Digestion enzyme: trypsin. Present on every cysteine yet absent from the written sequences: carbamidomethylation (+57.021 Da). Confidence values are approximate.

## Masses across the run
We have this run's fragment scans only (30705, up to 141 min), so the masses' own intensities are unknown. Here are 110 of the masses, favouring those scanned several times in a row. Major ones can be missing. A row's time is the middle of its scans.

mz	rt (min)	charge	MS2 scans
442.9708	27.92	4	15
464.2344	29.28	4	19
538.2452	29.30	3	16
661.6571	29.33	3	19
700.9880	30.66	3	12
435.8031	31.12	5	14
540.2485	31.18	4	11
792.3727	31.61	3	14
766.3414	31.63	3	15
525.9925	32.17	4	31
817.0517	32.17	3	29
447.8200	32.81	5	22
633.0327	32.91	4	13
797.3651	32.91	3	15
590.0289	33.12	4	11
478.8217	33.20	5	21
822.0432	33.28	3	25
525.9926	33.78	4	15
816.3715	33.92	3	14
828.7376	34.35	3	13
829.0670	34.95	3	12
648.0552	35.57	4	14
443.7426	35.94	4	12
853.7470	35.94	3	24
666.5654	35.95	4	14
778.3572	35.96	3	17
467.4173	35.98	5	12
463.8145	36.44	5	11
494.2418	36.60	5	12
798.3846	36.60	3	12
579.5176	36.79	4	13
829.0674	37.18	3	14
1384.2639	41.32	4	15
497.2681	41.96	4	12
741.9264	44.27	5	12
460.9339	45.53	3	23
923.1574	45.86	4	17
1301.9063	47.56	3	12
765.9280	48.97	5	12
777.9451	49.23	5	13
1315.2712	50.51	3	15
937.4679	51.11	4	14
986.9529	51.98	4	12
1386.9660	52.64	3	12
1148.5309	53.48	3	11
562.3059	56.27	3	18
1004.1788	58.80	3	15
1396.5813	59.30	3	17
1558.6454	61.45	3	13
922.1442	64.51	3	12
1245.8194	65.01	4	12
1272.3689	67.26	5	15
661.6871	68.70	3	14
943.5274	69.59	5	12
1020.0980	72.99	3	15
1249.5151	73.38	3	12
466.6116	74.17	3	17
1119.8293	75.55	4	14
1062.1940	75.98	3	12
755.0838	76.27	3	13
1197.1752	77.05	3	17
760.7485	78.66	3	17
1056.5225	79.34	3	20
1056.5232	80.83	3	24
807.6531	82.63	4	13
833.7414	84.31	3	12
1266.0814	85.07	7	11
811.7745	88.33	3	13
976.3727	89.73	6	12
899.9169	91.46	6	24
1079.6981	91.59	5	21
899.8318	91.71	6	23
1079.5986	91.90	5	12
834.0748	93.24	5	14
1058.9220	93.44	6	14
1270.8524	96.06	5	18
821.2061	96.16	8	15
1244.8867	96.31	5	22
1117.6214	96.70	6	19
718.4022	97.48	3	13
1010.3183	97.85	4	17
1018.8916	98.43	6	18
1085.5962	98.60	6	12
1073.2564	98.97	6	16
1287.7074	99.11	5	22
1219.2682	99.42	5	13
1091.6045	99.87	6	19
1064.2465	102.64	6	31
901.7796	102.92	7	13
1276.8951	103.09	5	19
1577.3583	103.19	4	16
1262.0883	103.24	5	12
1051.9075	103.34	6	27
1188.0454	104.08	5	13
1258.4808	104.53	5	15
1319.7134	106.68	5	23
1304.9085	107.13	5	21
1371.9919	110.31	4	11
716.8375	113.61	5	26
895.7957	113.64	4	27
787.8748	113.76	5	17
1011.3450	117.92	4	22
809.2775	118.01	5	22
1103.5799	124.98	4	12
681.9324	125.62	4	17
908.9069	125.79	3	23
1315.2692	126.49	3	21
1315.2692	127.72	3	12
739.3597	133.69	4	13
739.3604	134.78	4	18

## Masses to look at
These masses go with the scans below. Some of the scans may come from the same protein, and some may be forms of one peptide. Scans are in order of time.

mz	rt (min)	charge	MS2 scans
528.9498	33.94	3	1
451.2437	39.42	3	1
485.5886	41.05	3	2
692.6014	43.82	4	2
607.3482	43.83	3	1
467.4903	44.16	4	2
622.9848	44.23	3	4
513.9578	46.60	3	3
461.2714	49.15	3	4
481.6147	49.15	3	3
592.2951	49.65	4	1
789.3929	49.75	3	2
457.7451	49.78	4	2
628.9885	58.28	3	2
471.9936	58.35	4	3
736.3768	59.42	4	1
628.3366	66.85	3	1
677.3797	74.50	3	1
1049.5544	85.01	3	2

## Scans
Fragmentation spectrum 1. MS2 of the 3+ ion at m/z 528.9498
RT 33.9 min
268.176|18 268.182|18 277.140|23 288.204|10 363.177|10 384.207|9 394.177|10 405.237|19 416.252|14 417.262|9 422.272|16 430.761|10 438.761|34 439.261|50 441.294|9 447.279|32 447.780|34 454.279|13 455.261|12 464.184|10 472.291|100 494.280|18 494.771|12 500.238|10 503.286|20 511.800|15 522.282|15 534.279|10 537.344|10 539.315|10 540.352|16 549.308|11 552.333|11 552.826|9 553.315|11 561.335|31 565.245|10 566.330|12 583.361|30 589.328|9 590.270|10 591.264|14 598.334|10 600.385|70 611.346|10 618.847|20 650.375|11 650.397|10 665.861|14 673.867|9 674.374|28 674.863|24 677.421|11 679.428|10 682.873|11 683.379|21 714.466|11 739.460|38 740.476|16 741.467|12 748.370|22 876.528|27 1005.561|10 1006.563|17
Fragment matches: y2 (288.204), y7-NH3^2+ (438.761), y7^2+ (447.279), y7^2+ M+1 (447.780), y4-H2O (454.279), y4-NH3 (455.261), b4 (464.184), y4 (472.291), y8-NH3^2+ (503.286), y8^2+ (511.800), int. VEHR (522.282), y9-H2O^2+ (552.333), y9-NH3^2+ (552.826), y9^2+ (561.335), y5-NH3 (583.361), y5 (600.385), y10^2+ (618.847), y11-H2O^2+ (673.867), y11^2+ (682.873), y6-NH3 (739.460), y7-NH3 (876.528), y8-NH3 (1005.561)
Putative IDs:
1) GYQDVEHRKPSIR, 99%

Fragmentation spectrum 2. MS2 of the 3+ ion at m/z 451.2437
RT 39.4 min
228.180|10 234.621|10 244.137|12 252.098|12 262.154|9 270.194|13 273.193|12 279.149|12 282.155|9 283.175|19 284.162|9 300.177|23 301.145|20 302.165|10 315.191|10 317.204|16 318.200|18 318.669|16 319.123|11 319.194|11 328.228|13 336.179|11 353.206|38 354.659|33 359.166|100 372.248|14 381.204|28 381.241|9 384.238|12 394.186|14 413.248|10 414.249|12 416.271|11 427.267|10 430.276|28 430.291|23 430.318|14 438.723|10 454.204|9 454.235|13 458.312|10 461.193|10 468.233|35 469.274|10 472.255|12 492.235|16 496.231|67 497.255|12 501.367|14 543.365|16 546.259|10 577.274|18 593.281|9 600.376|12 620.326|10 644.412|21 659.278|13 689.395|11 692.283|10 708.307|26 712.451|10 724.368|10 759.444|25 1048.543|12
Fragment matches: int. TLL (328.228), b6^2+ (354.659), b3 (359.166), int. SRH (381.204), y4-NH3 (413.248), y4 (430.276), a4 (468.233), b4 (496.231), y5 (543.365), b5 (593.281), y6 (644.412), b6 (708.307), y7 (759.444)
Putative IDs:
1) DSRHPDTLLAAR, 99%

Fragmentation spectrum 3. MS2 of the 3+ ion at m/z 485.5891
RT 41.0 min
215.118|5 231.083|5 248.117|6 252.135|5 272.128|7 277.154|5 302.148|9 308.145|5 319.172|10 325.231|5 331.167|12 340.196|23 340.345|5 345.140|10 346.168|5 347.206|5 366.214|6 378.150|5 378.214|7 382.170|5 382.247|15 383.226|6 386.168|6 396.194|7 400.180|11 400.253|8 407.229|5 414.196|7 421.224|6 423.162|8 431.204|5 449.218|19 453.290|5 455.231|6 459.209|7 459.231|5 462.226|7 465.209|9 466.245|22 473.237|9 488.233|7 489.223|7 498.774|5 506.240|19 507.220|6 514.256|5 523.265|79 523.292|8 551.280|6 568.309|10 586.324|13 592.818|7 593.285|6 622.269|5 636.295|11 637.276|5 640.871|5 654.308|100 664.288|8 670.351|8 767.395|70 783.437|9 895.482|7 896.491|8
Fragment matches: y2-NH3 (215.118), b6-NH3^2+ (272.128), y3-NH3 (302.148), y3 (319.172), b3 (331.167), y4-NH3 (449.218), b5 (459.231), y4 (466.245), y9^2+ (498.774), y5-NH3 (506.240), y5 (523.265), y6-H2O (636.295), y6-NH3 (637.276), y6 (654.308), b7-H2O (670.351), y7 (767.395), b8-H2O (783.437), y8 (895.482), y8 M+1 (896.491)
Putative IDs:
1) SKDAGTKLMGFSGR, 99%

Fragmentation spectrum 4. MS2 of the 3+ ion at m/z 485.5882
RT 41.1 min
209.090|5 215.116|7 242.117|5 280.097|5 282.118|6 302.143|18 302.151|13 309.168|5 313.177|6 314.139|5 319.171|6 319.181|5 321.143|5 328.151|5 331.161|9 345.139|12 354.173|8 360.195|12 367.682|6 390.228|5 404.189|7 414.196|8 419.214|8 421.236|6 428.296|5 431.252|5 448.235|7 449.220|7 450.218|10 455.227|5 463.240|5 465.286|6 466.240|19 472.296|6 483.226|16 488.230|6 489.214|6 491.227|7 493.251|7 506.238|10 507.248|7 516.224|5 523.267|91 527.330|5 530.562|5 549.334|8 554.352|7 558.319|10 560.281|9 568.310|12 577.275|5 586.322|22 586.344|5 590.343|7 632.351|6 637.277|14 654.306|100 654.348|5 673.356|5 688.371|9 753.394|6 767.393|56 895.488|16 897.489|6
The same precursor as scan 3 and at about the same time. Recurring here: that scan's b3, y3, y4, y5, y6, y7 and y8.
Fragment matches: y2-NH3 (215.116), y3-NH3 (302.143), b3-NH3 (314.139), y3 (319.171), b3 (331.161), y4-H2O (448.235), y4-NH3 (449.220), y4 (466.240), y5-NH3 (506.238), y5 (523.267), b11-NH3^2+ (560.281), y6-NH3 (637.277), y6 (654.306), b7 (688.371), y7 (767.393), y8 (895.488)
Putative IDs:
1) SKDAGTKLMGFSGR, 99%

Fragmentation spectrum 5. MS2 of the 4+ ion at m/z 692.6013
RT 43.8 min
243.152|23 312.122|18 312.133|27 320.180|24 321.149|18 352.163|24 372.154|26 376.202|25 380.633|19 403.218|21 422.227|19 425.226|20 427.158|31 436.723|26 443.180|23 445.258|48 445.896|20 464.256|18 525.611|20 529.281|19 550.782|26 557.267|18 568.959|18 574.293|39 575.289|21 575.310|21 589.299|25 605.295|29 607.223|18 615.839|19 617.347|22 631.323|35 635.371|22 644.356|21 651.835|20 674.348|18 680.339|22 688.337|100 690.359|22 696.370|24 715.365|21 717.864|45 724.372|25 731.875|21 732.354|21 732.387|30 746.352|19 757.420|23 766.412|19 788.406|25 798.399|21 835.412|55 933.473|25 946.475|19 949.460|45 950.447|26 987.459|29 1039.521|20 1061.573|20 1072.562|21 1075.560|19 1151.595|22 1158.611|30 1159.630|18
Fragment matches: int. GGEQ (372.154), y4 (445.258), a5 (529.281), b9-NH3^2+ (550.782), b5 (557.267), y5 (574.293), y6 (631.323), y7 (688.337), y8 (835.412), y9 (949.460)
Putative IDs:
1) LDDGRIYQRPFGGQSKNFGGEQAAR, 90%

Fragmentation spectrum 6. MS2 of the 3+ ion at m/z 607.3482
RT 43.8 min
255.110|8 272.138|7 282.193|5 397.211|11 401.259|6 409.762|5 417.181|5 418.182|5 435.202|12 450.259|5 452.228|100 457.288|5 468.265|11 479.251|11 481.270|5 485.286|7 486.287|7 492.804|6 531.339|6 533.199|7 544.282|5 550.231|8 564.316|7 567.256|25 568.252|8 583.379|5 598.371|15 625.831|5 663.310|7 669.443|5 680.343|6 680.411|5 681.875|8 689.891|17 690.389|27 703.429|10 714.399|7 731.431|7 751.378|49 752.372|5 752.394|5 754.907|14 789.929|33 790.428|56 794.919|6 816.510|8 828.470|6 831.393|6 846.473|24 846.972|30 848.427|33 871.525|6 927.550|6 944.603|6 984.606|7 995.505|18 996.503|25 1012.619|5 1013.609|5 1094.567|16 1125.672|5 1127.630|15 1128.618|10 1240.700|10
Fragment matches: y2-NH3 (272.138), int. PAID (397.211), y3-NH3 (435.202), y3 (452.228), int. AEKR (485.286), y4-NH3 (550.231), y4 (567.256), y10^2+ (625.831), y5-NH3 (663.310), y5 (680.343), y11^2+ (689.891), y11^2+ M+1 (690.389), y6 (751.378), y13^2+ (789.929), y13^2+ M+1 (790.428), y7-NH3 (831.393), y14^2+ (846.473), y14^2+ M+1 (846.972), y7 (848.427), y8 (995.505), y9 (1094.567)
Putative IDs:
1) KIAEKRVFPAIDYNR, 99%

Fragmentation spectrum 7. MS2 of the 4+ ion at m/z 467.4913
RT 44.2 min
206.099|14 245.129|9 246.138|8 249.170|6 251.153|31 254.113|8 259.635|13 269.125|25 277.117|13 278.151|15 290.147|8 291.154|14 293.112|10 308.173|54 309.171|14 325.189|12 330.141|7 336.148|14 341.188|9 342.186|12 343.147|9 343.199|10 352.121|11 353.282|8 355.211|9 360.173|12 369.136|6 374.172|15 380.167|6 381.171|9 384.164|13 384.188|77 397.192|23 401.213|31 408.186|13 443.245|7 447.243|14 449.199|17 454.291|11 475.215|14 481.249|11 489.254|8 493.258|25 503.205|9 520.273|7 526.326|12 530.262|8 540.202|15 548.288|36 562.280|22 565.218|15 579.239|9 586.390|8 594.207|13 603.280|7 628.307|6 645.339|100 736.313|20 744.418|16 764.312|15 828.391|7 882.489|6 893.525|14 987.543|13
Fragment matches: int. PF (245.129), b2 (251.153), b3 (308.173), int. PFP (342.186), int. VDK (343.199), int. FPE (374.172), y3-NH3 (384.188), y3 (401.213), b5 (493.258), y4 (548.288), b11^2+ (562.280), b12-NH3^2+ (603.280), y5-NH3 (628.307), y5 (645.339), y6 (744.418), b8-NH3 (764.312), y8 (987.543)
Putative IDs:
1) IHGANCAGVDKVPFPER, 99%

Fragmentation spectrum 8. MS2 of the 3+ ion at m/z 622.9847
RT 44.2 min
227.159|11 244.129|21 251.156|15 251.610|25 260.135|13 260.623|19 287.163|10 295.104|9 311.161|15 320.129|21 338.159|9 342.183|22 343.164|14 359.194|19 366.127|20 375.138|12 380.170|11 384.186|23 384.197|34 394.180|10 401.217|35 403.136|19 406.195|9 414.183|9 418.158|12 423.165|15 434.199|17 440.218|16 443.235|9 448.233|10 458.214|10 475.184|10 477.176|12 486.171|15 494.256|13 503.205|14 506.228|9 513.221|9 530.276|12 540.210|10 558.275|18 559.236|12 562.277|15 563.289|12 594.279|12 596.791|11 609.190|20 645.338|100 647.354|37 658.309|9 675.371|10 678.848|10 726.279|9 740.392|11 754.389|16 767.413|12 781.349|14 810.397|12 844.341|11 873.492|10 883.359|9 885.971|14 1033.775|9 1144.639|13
Same neutral mass as scan 7, in a different charge state and at about the same time. Recurring here: scan 7's b11^2+, y3 and y5.
Fragment matches: int. PFP (342.183), int. HGAN (380.170), y3-NH3 (384.186), y3 (401.217), int. GANC (403.136), y4-H2O (530.276), b11^2+ (562.277), y5 (645.338), y12-H2O^2+ (678.848), b8 (781.349)
Putative IDs:
1) IHGANCAGVDKVPFPER, 90%

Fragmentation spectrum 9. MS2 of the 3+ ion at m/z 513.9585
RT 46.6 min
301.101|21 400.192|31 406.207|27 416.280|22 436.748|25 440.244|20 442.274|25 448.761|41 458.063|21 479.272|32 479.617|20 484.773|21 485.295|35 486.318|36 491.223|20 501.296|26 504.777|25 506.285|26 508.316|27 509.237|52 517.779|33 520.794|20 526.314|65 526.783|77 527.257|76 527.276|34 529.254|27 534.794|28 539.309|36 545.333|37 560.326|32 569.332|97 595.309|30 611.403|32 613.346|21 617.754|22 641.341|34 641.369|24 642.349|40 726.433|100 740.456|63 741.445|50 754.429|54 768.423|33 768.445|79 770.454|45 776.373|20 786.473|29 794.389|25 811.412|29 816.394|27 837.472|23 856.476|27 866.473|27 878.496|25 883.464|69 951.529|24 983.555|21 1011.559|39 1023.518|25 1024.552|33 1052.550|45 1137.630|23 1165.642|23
Fragment matches: b8^2+ (406.207), b5-H2O (509.237), b11-H2O^2+ (517.779), b11^2+ (526.783), b5 (527.257), y5 (545.333), b8-NH3 (794.389), b8 (811.412), b11 (1052.550), b12 (1165.642)
Putative IDs:
1) [-17.0265]-QATKDAGRIAGLEVK, 90%

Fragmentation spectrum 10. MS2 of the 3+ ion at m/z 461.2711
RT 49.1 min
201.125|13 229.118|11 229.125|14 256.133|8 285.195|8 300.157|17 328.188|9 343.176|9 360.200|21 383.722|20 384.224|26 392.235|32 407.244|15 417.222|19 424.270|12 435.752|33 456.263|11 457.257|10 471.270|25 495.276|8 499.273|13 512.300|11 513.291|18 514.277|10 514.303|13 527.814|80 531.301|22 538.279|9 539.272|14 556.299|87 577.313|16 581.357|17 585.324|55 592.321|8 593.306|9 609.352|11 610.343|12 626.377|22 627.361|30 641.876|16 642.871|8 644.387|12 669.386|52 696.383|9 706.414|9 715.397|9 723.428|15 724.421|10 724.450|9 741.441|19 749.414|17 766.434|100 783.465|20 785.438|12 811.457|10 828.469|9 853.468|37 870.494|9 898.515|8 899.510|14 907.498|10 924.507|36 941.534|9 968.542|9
Fragment matches: int. LD-CO (201.125), int. LD (229.118), int. DLA (300.157), b3 (328.188), y3-NH3 (343.176), y3 (360.200), y7-NH3^2+ (383.722), y7^2+ (392.235), int. PIGR (424.270), y8^2+ (435.752), y9^2+ (471.270), y4-NH3 (499.273), y10^2+ (527.814), b11-H2O^2+ (531.301), y5-NH3 (556.299), y11^2+ (585.324), int. PIGRGQ (609.352), y12^2+ (641.876), y6-NH3 (669.386), y7-NH3 (766.434), y7 (783.465), y8-NH3 (853.468), y8 (870.494), y9-NH3 (924.507), y9 (941.534)
Putative IDs:
1) VLDLASPIGRGQR, 99%

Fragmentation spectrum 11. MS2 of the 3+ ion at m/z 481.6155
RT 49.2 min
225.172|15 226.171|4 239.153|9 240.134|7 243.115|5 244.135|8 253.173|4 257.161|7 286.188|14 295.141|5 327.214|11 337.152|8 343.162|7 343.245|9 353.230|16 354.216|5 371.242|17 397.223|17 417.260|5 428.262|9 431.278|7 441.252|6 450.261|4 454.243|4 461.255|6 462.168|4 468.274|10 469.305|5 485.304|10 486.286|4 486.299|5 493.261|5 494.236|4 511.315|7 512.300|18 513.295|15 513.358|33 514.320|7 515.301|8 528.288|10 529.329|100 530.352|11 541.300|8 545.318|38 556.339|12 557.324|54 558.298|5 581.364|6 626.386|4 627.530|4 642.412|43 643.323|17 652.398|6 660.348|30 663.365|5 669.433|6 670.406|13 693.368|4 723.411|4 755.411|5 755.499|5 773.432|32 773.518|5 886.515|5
Fragment matches: y2-NH3 (286.188), int. LDN (343.162), a3 (343.245), b3-H2O (353.230), b3-NH3 (354.216), b3 (371.242), y3 (431.278), b7-NH3^2+ (441.252), y4-NH3 (528.288), a4 (529.329), y4 (545.318), b4 (557.324), a5 (642.412), y5-NH3 (643.323), b5-H2O (652.398), y5 (660.348), b5 (670.406), y6 (773.432), y7 (886.515)
Putative IDs:
1) RITWLLDNQKR, 99%

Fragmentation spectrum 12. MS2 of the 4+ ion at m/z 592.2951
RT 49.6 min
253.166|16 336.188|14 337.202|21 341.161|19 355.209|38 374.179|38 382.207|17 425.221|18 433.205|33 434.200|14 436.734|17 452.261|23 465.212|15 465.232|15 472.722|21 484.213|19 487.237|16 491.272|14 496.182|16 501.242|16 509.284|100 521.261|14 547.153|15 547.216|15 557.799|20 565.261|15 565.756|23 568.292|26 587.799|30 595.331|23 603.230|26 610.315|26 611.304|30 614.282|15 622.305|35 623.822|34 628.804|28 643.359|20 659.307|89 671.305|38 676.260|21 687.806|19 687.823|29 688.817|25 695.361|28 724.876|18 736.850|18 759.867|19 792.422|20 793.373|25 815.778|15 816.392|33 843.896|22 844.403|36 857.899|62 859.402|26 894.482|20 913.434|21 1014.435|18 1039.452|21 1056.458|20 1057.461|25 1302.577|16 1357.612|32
Fragment matches: y3 (355.209), y8^2+ (425.221), y4 (452.261), y5 (509.284), y13-H2O^2+ (688.817), y6 (695.361), y7 (792.422)
Putative IDs:
1) SIMIEIREGRGCDGPWGPHAK, 90%

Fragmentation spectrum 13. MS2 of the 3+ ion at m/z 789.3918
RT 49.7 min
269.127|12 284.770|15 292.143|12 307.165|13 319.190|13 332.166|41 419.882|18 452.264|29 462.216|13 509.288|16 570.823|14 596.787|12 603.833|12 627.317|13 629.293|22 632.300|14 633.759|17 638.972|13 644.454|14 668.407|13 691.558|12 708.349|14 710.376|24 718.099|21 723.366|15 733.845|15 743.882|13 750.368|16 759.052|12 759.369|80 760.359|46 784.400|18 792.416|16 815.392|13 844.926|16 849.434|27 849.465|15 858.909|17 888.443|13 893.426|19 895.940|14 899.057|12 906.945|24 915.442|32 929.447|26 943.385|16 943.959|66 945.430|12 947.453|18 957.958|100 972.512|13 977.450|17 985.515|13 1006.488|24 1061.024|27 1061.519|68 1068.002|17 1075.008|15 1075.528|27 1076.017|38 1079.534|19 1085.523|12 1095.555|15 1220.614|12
Same neutral mass as scan 12, at another charge and at about the same time. The peaks in common include that scan's y4, y5 and y7.
Fragment matches: int. GPH (292.143), b3 (332.166), y4 (452.264), y5 (509.288), b13-H2O^2+ (750.368), b13^2+ (759.369), y7 (792.416), y8 (849.434), y16-NH3^2+ (888.443), b16^2+ (929.447), y9-NH3 (947.453), b17^2+ (957.958), b8 (972.512), b18^2+ (1006.488), b19^2+ (1075.008)
Putative IDs:
1) SIMIEIREGRGCDGPWGPHAK, 90%

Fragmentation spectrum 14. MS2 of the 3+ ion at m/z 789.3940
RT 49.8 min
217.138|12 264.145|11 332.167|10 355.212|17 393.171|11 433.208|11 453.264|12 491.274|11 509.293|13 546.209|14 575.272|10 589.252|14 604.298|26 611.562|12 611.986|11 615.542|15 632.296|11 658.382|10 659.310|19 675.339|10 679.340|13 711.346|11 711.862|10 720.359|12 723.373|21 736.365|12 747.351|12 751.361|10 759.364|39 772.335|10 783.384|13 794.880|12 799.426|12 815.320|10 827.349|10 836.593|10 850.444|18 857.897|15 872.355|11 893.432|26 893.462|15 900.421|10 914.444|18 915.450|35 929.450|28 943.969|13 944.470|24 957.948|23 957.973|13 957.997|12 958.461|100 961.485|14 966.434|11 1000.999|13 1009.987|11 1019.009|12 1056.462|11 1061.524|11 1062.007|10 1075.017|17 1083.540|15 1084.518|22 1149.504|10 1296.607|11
The same precursor as scan 13 and at about the same time. Recurring here: scan 13's b3, b13^2+, b16^2+, b17^2+, b19^2+ and y5.
Fragment matches: b3 (332.167), y3 (355.212), y5 (509.293), b13^2+ (759.364), prec-H2O^3+ (783.384), b16^2+ (929.450), b17^2+ (957.948), y17^2+ (961.485), b19^2+ (1075.017), y19^2+ (1083.540)
Putative IDs:
1) SIMIEIREGRGCDGPWGPHAK, 90%

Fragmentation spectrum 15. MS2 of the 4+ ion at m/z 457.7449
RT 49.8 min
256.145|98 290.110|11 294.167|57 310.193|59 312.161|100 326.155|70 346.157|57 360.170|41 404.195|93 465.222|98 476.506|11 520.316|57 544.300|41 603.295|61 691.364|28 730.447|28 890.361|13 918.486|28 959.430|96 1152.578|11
Fragment matches: b2 (294.167), y5-NH3 (603.295), y6 (691.364), y9 (918.486), y11 (1152.578)
Putative IDs:
1) RHPWVFSGAVARMEGK, 90%

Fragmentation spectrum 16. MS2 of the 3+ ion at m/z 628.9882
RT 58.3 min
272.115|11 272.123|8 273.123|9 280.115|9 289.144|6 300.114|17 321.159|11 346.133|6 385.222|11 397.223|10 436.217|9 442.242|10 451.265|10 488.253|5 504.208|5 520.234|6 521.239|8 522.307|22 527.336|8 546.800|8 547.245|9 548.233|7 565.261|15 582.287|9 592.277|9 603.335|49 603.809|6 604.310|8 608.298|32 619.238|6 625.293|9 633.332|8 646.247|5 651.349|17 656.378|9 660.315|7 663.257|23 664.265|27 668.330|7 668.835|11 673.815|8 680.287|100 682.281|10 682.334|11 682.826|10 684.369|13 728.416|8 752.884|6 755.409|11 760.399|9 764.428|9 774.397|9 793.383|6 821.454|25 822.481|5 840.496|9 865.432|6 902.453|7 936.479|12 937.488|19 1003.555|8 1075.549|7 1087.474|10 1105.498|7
Fragment matches: a2 (289.144), b2-NH3 (300.114), y2-NH3 (321.159), int. DIR (385.222), a3 (436.217), int. IRDG (442.242), y3 (451.265), y4 (522.307), y9^2+ (546.800), b4-H2O (547.245), b4-NH3 (548.233), b4 (565.261), y10^2+ (603.335), y5-H2O (633.332), y5 (651.349), b5-NH3 (663.257), b11-NH3^2+ (673.815), b5 (680.287), b11^2+ (682.334), y6 (764.428), b13^2+ (774.397), b6 (793.383), y7 (821.454), y8 (936.479), y9-NH3 (1075.549)
Putative IDs:
1) RCFTDIRDGIEALYR, 99%

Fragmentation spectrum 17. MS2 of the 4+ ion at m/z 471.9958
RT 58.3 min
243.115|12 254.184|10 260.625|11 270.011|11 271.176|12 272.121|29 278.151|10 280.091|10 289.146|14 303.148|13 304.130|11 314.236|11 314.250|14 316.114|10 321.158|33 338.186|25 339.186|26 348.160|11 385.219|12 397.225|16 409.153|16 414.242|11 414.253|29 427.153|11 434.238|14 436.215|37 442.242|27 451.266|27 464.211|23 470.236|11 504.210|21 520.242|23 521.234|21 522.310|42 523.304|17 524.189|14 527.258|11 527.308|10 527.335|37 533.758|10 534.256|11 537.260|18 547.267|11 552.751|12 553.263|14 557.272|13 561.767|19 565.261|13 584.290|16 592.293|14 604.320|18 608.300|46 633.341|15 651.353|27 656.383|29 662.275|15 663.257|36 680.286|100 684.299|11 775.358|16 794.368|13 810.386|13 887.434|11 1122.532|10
Same neutral mass as scan 16, at another charge and at about the same time. Recurring here: that scan's b4, b5, y3, y4 and y5.
Fragment matches: a2 (289.146), y2-NH3 (321.158), y2 (338.186), y3-NH3 (434.238), a3 (436.215), int. IRDG (442.242), y3 (451.266), b3 (464.211), y4 (522.310), int. CFTD (524.189), b9-NH3^2+ (552.751), b4 (565.261), y5-H2O (633.341), y5 (651.353), b5-H2O (662.275), b5-NH3 (663.257), b5 (680.286), b6-H2O (775.358)
Putative IDs:
1) RCFTDIRDGIEALYR, 99%

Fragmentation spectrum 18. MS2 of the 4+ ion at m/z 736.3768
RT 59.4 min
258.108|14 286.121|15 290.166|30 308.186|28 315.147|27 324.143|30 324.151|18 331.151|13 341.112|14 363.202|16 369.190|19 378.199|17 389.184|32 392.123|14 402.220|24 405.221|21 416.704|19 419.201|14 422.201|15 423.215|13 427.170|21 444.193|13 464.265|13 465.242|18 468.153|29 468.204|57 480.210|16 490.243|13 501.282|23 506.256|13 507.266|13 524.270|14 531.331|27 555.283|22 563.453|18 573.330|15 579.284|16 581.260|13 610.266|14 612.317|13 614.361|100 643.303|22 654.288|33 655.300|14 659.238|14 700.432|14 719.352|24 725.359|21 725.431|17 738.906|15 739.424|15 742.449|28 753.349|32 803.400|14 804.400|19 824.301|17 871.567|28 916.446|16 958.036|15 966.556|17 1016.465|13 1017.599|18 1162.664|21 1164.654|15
Fragment matches: int. VHW (423.215), b4 (468.204), y9-NH3^2+ (573.330), y5 (614.361), b5 (654.288), a6 (725.359), y6-NH3 (725.431), y11^2+ (738.906), y6 (742.449), b6 (753.349), y9 (1162.664)
Putative IDs:
1) CAVHWVTPDGFPVWQEYKKPIQTR, 90%

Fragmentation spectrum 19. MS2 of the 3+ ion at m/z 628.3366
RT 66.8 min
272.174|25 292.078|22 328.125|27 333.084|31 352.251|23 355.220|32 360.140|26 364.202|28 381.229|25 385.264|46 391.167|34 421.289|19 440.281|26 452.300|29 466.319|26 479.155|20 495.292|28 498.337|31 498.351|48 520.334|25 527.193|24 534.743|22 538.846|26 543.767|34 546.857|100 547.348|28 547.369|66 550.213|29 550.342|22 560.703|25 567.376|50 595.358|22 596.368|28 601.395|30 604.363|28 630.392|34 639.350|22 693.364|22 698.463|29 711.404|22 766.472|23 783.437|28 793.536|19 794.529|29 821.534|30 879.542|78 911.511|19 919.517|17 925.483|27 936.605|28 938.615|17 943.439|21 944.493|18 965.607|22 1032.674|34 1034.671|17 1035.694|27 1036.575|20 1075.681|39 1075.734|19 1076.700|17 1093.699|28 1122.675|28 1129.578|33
Fragment matches: y2 (272.174), y7-NH3^2+ (440.281), y4 (498.337), y9^2+ (546.857), y10-H2O^2+ (595.358), y10^2+ (604.363), y12^2+ (711.404), y6-NH3 (766.472), y7-NH3 (879.542), y9-NH3 (1075.681)
Putative IDs:
1) AVMCVDDPVIRELLPR, 90%

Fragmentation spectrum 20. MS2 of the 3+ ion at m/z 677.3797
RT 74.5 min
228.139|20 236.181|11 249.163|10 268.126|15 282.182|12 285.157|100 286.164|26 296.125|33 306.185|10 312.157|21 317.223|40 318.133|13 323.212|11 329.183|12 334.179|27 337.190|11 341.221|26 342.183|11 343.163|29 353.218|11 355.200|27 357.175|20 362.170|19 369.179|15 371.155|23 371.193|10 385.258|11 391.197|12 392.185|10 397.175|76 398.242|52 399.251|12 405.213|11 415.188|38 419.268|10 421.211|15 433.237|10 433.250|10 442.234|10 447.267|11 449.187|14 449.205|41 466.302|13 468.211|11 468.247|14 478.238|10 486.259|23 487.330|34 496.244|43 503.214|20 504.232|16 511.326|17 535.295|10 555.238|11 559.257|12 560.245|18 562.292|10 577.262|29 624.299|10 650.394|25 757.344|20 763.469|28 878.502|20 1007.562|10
Fragment matches: b3-NH3 (268.126), b3 (285.157), y3 (317.223), int. SET (318.133), int. TVQ (329.183), int. IYG (334.179), int. NLL (341.221), int. VQD (343.163), int. DIY (392.185), b4 (398.242), int. PSET (415.188), int. YGIV (433.250), int. DIYG (449.205), y5 (487.330), b5 (511.326), y6 (650.394), y7 (763.469), y8 (878.502), b10-NH3 (1007.562)
Putative IDs:
1) AVNLLPSETVQDIYGIVAK, 90%

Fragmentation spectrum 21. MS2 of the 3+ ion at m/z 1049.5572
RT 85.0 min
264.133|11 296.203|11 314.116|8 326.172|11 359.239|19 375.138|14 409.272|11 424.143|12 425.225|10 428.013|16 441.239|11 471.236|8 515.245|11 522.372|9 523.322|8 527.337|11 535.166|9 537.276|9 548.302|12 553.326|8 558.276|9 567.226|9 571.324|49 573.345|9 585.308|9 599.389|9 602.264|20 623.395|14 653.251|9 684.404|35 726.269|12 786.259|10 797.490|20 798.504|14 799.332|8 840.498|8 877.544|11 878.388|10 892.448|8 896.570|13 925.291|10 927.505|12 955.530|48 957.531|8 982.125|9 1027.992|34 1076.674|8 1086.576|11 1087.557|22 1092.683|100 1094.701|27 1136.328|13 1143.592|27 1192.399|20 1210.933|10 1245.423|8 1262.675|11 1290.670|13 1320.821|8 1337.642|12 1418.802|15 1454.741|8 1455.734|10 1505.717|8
Fragment matches: int. LPD (326.172), y3 (359.239), int. CVD (375.138), int. PVVLL (522.372), b5 (527.337), y5 (571.324), y6 (684.404), y7 (797.490), b8 (840.498), y8 (896.570), b9 (955.530), b18^2+ (1027.992), b10 (1086.576), y19-H2O^2+ (1087.557), y10 (1092.683), b11 (1143.592), b12 (1290.670)
Putative IDs:
1) SVALRALEDMGFYCVDNLPVVLLPDLAR, 90%

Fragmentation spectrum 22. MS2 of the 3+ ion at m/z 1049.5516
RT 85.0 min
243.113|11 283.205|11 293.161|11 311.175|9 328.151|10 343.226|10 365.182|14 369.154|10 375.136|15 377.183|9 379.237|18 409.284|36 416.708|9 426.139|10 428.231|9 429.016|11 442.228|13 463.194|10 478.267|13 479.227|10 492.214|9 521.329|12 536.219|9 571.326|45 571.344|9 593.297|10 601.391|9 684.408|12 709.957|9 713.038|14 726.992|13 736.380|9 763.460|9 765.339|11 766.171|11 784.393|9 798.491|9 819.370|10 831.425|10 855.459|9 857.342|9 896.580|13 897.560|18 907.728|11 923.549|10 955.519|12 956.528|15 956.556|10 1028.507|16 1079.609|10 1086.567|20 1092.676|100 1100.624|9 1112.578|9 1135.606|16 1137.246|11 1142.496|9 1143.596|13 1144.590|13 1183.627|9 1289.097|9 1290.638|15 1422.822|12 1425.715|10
The same precursor as scan 21 and at about the same time. The peaks in common include that scan's b9, b10, b11, y5, y6 and y10.
Fragment matches: int. CVD (375.136), int. LPVV (409.284), b9^2+ (478.267), y5 (571.326), y6 (684.408), b9 (955.519), b10 (1086.567), y10 (1092.676), b11 (1143.596), b11 M+1 (1144.590), b12 (1290.638)
Putative IDs:
1) SVALRALEDMGFYCVDNLPVVLLPDLAR, 90%

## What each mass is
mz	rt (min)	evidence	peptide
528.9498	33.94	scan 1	GYQDVEHRKPSIR
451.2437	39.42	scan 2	DSRHPDTLLAAR
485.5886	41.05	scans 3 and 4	SKDAGTKLMGFSGR
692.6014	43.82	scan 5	LDDGRIYQRPFGGQSKNFGGEQAAR
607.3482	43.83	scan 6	KIAEKRVFPAIDYNR
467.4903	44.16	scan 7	IHGANCAGVDKVPFPER
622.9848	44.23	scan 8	IHGANCAGVDKVPFPER
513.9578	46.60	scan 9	[-17.0265]-QATKDAGRIAGLEVK
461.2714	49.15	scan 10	VLDLASPIGRGQR
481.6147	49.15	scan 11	RITWLLDNQKR
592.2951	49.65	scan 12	SIMIEIREGRGCDGPWGPHAK
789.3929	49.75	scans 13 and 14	SIMIEIREGRGCDGPWGPHAK
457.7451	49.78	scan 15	RHPWVFSGAVARMEGK
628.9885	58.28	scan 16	RCFTDIRDGIEALYR
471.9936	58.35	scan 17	RCFTDIRDGIEALYR
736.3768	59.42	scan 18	CAVHWVTPDGFPVWQEYKKPIQTR
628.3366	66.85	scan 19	AVMCVDDPVIRELLPR
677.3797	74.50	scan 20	AVNLLPSETVQDIYGIVAK
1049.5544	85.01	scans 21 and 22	SVALRALEDMGFYCVDNLPVVLLPDLAR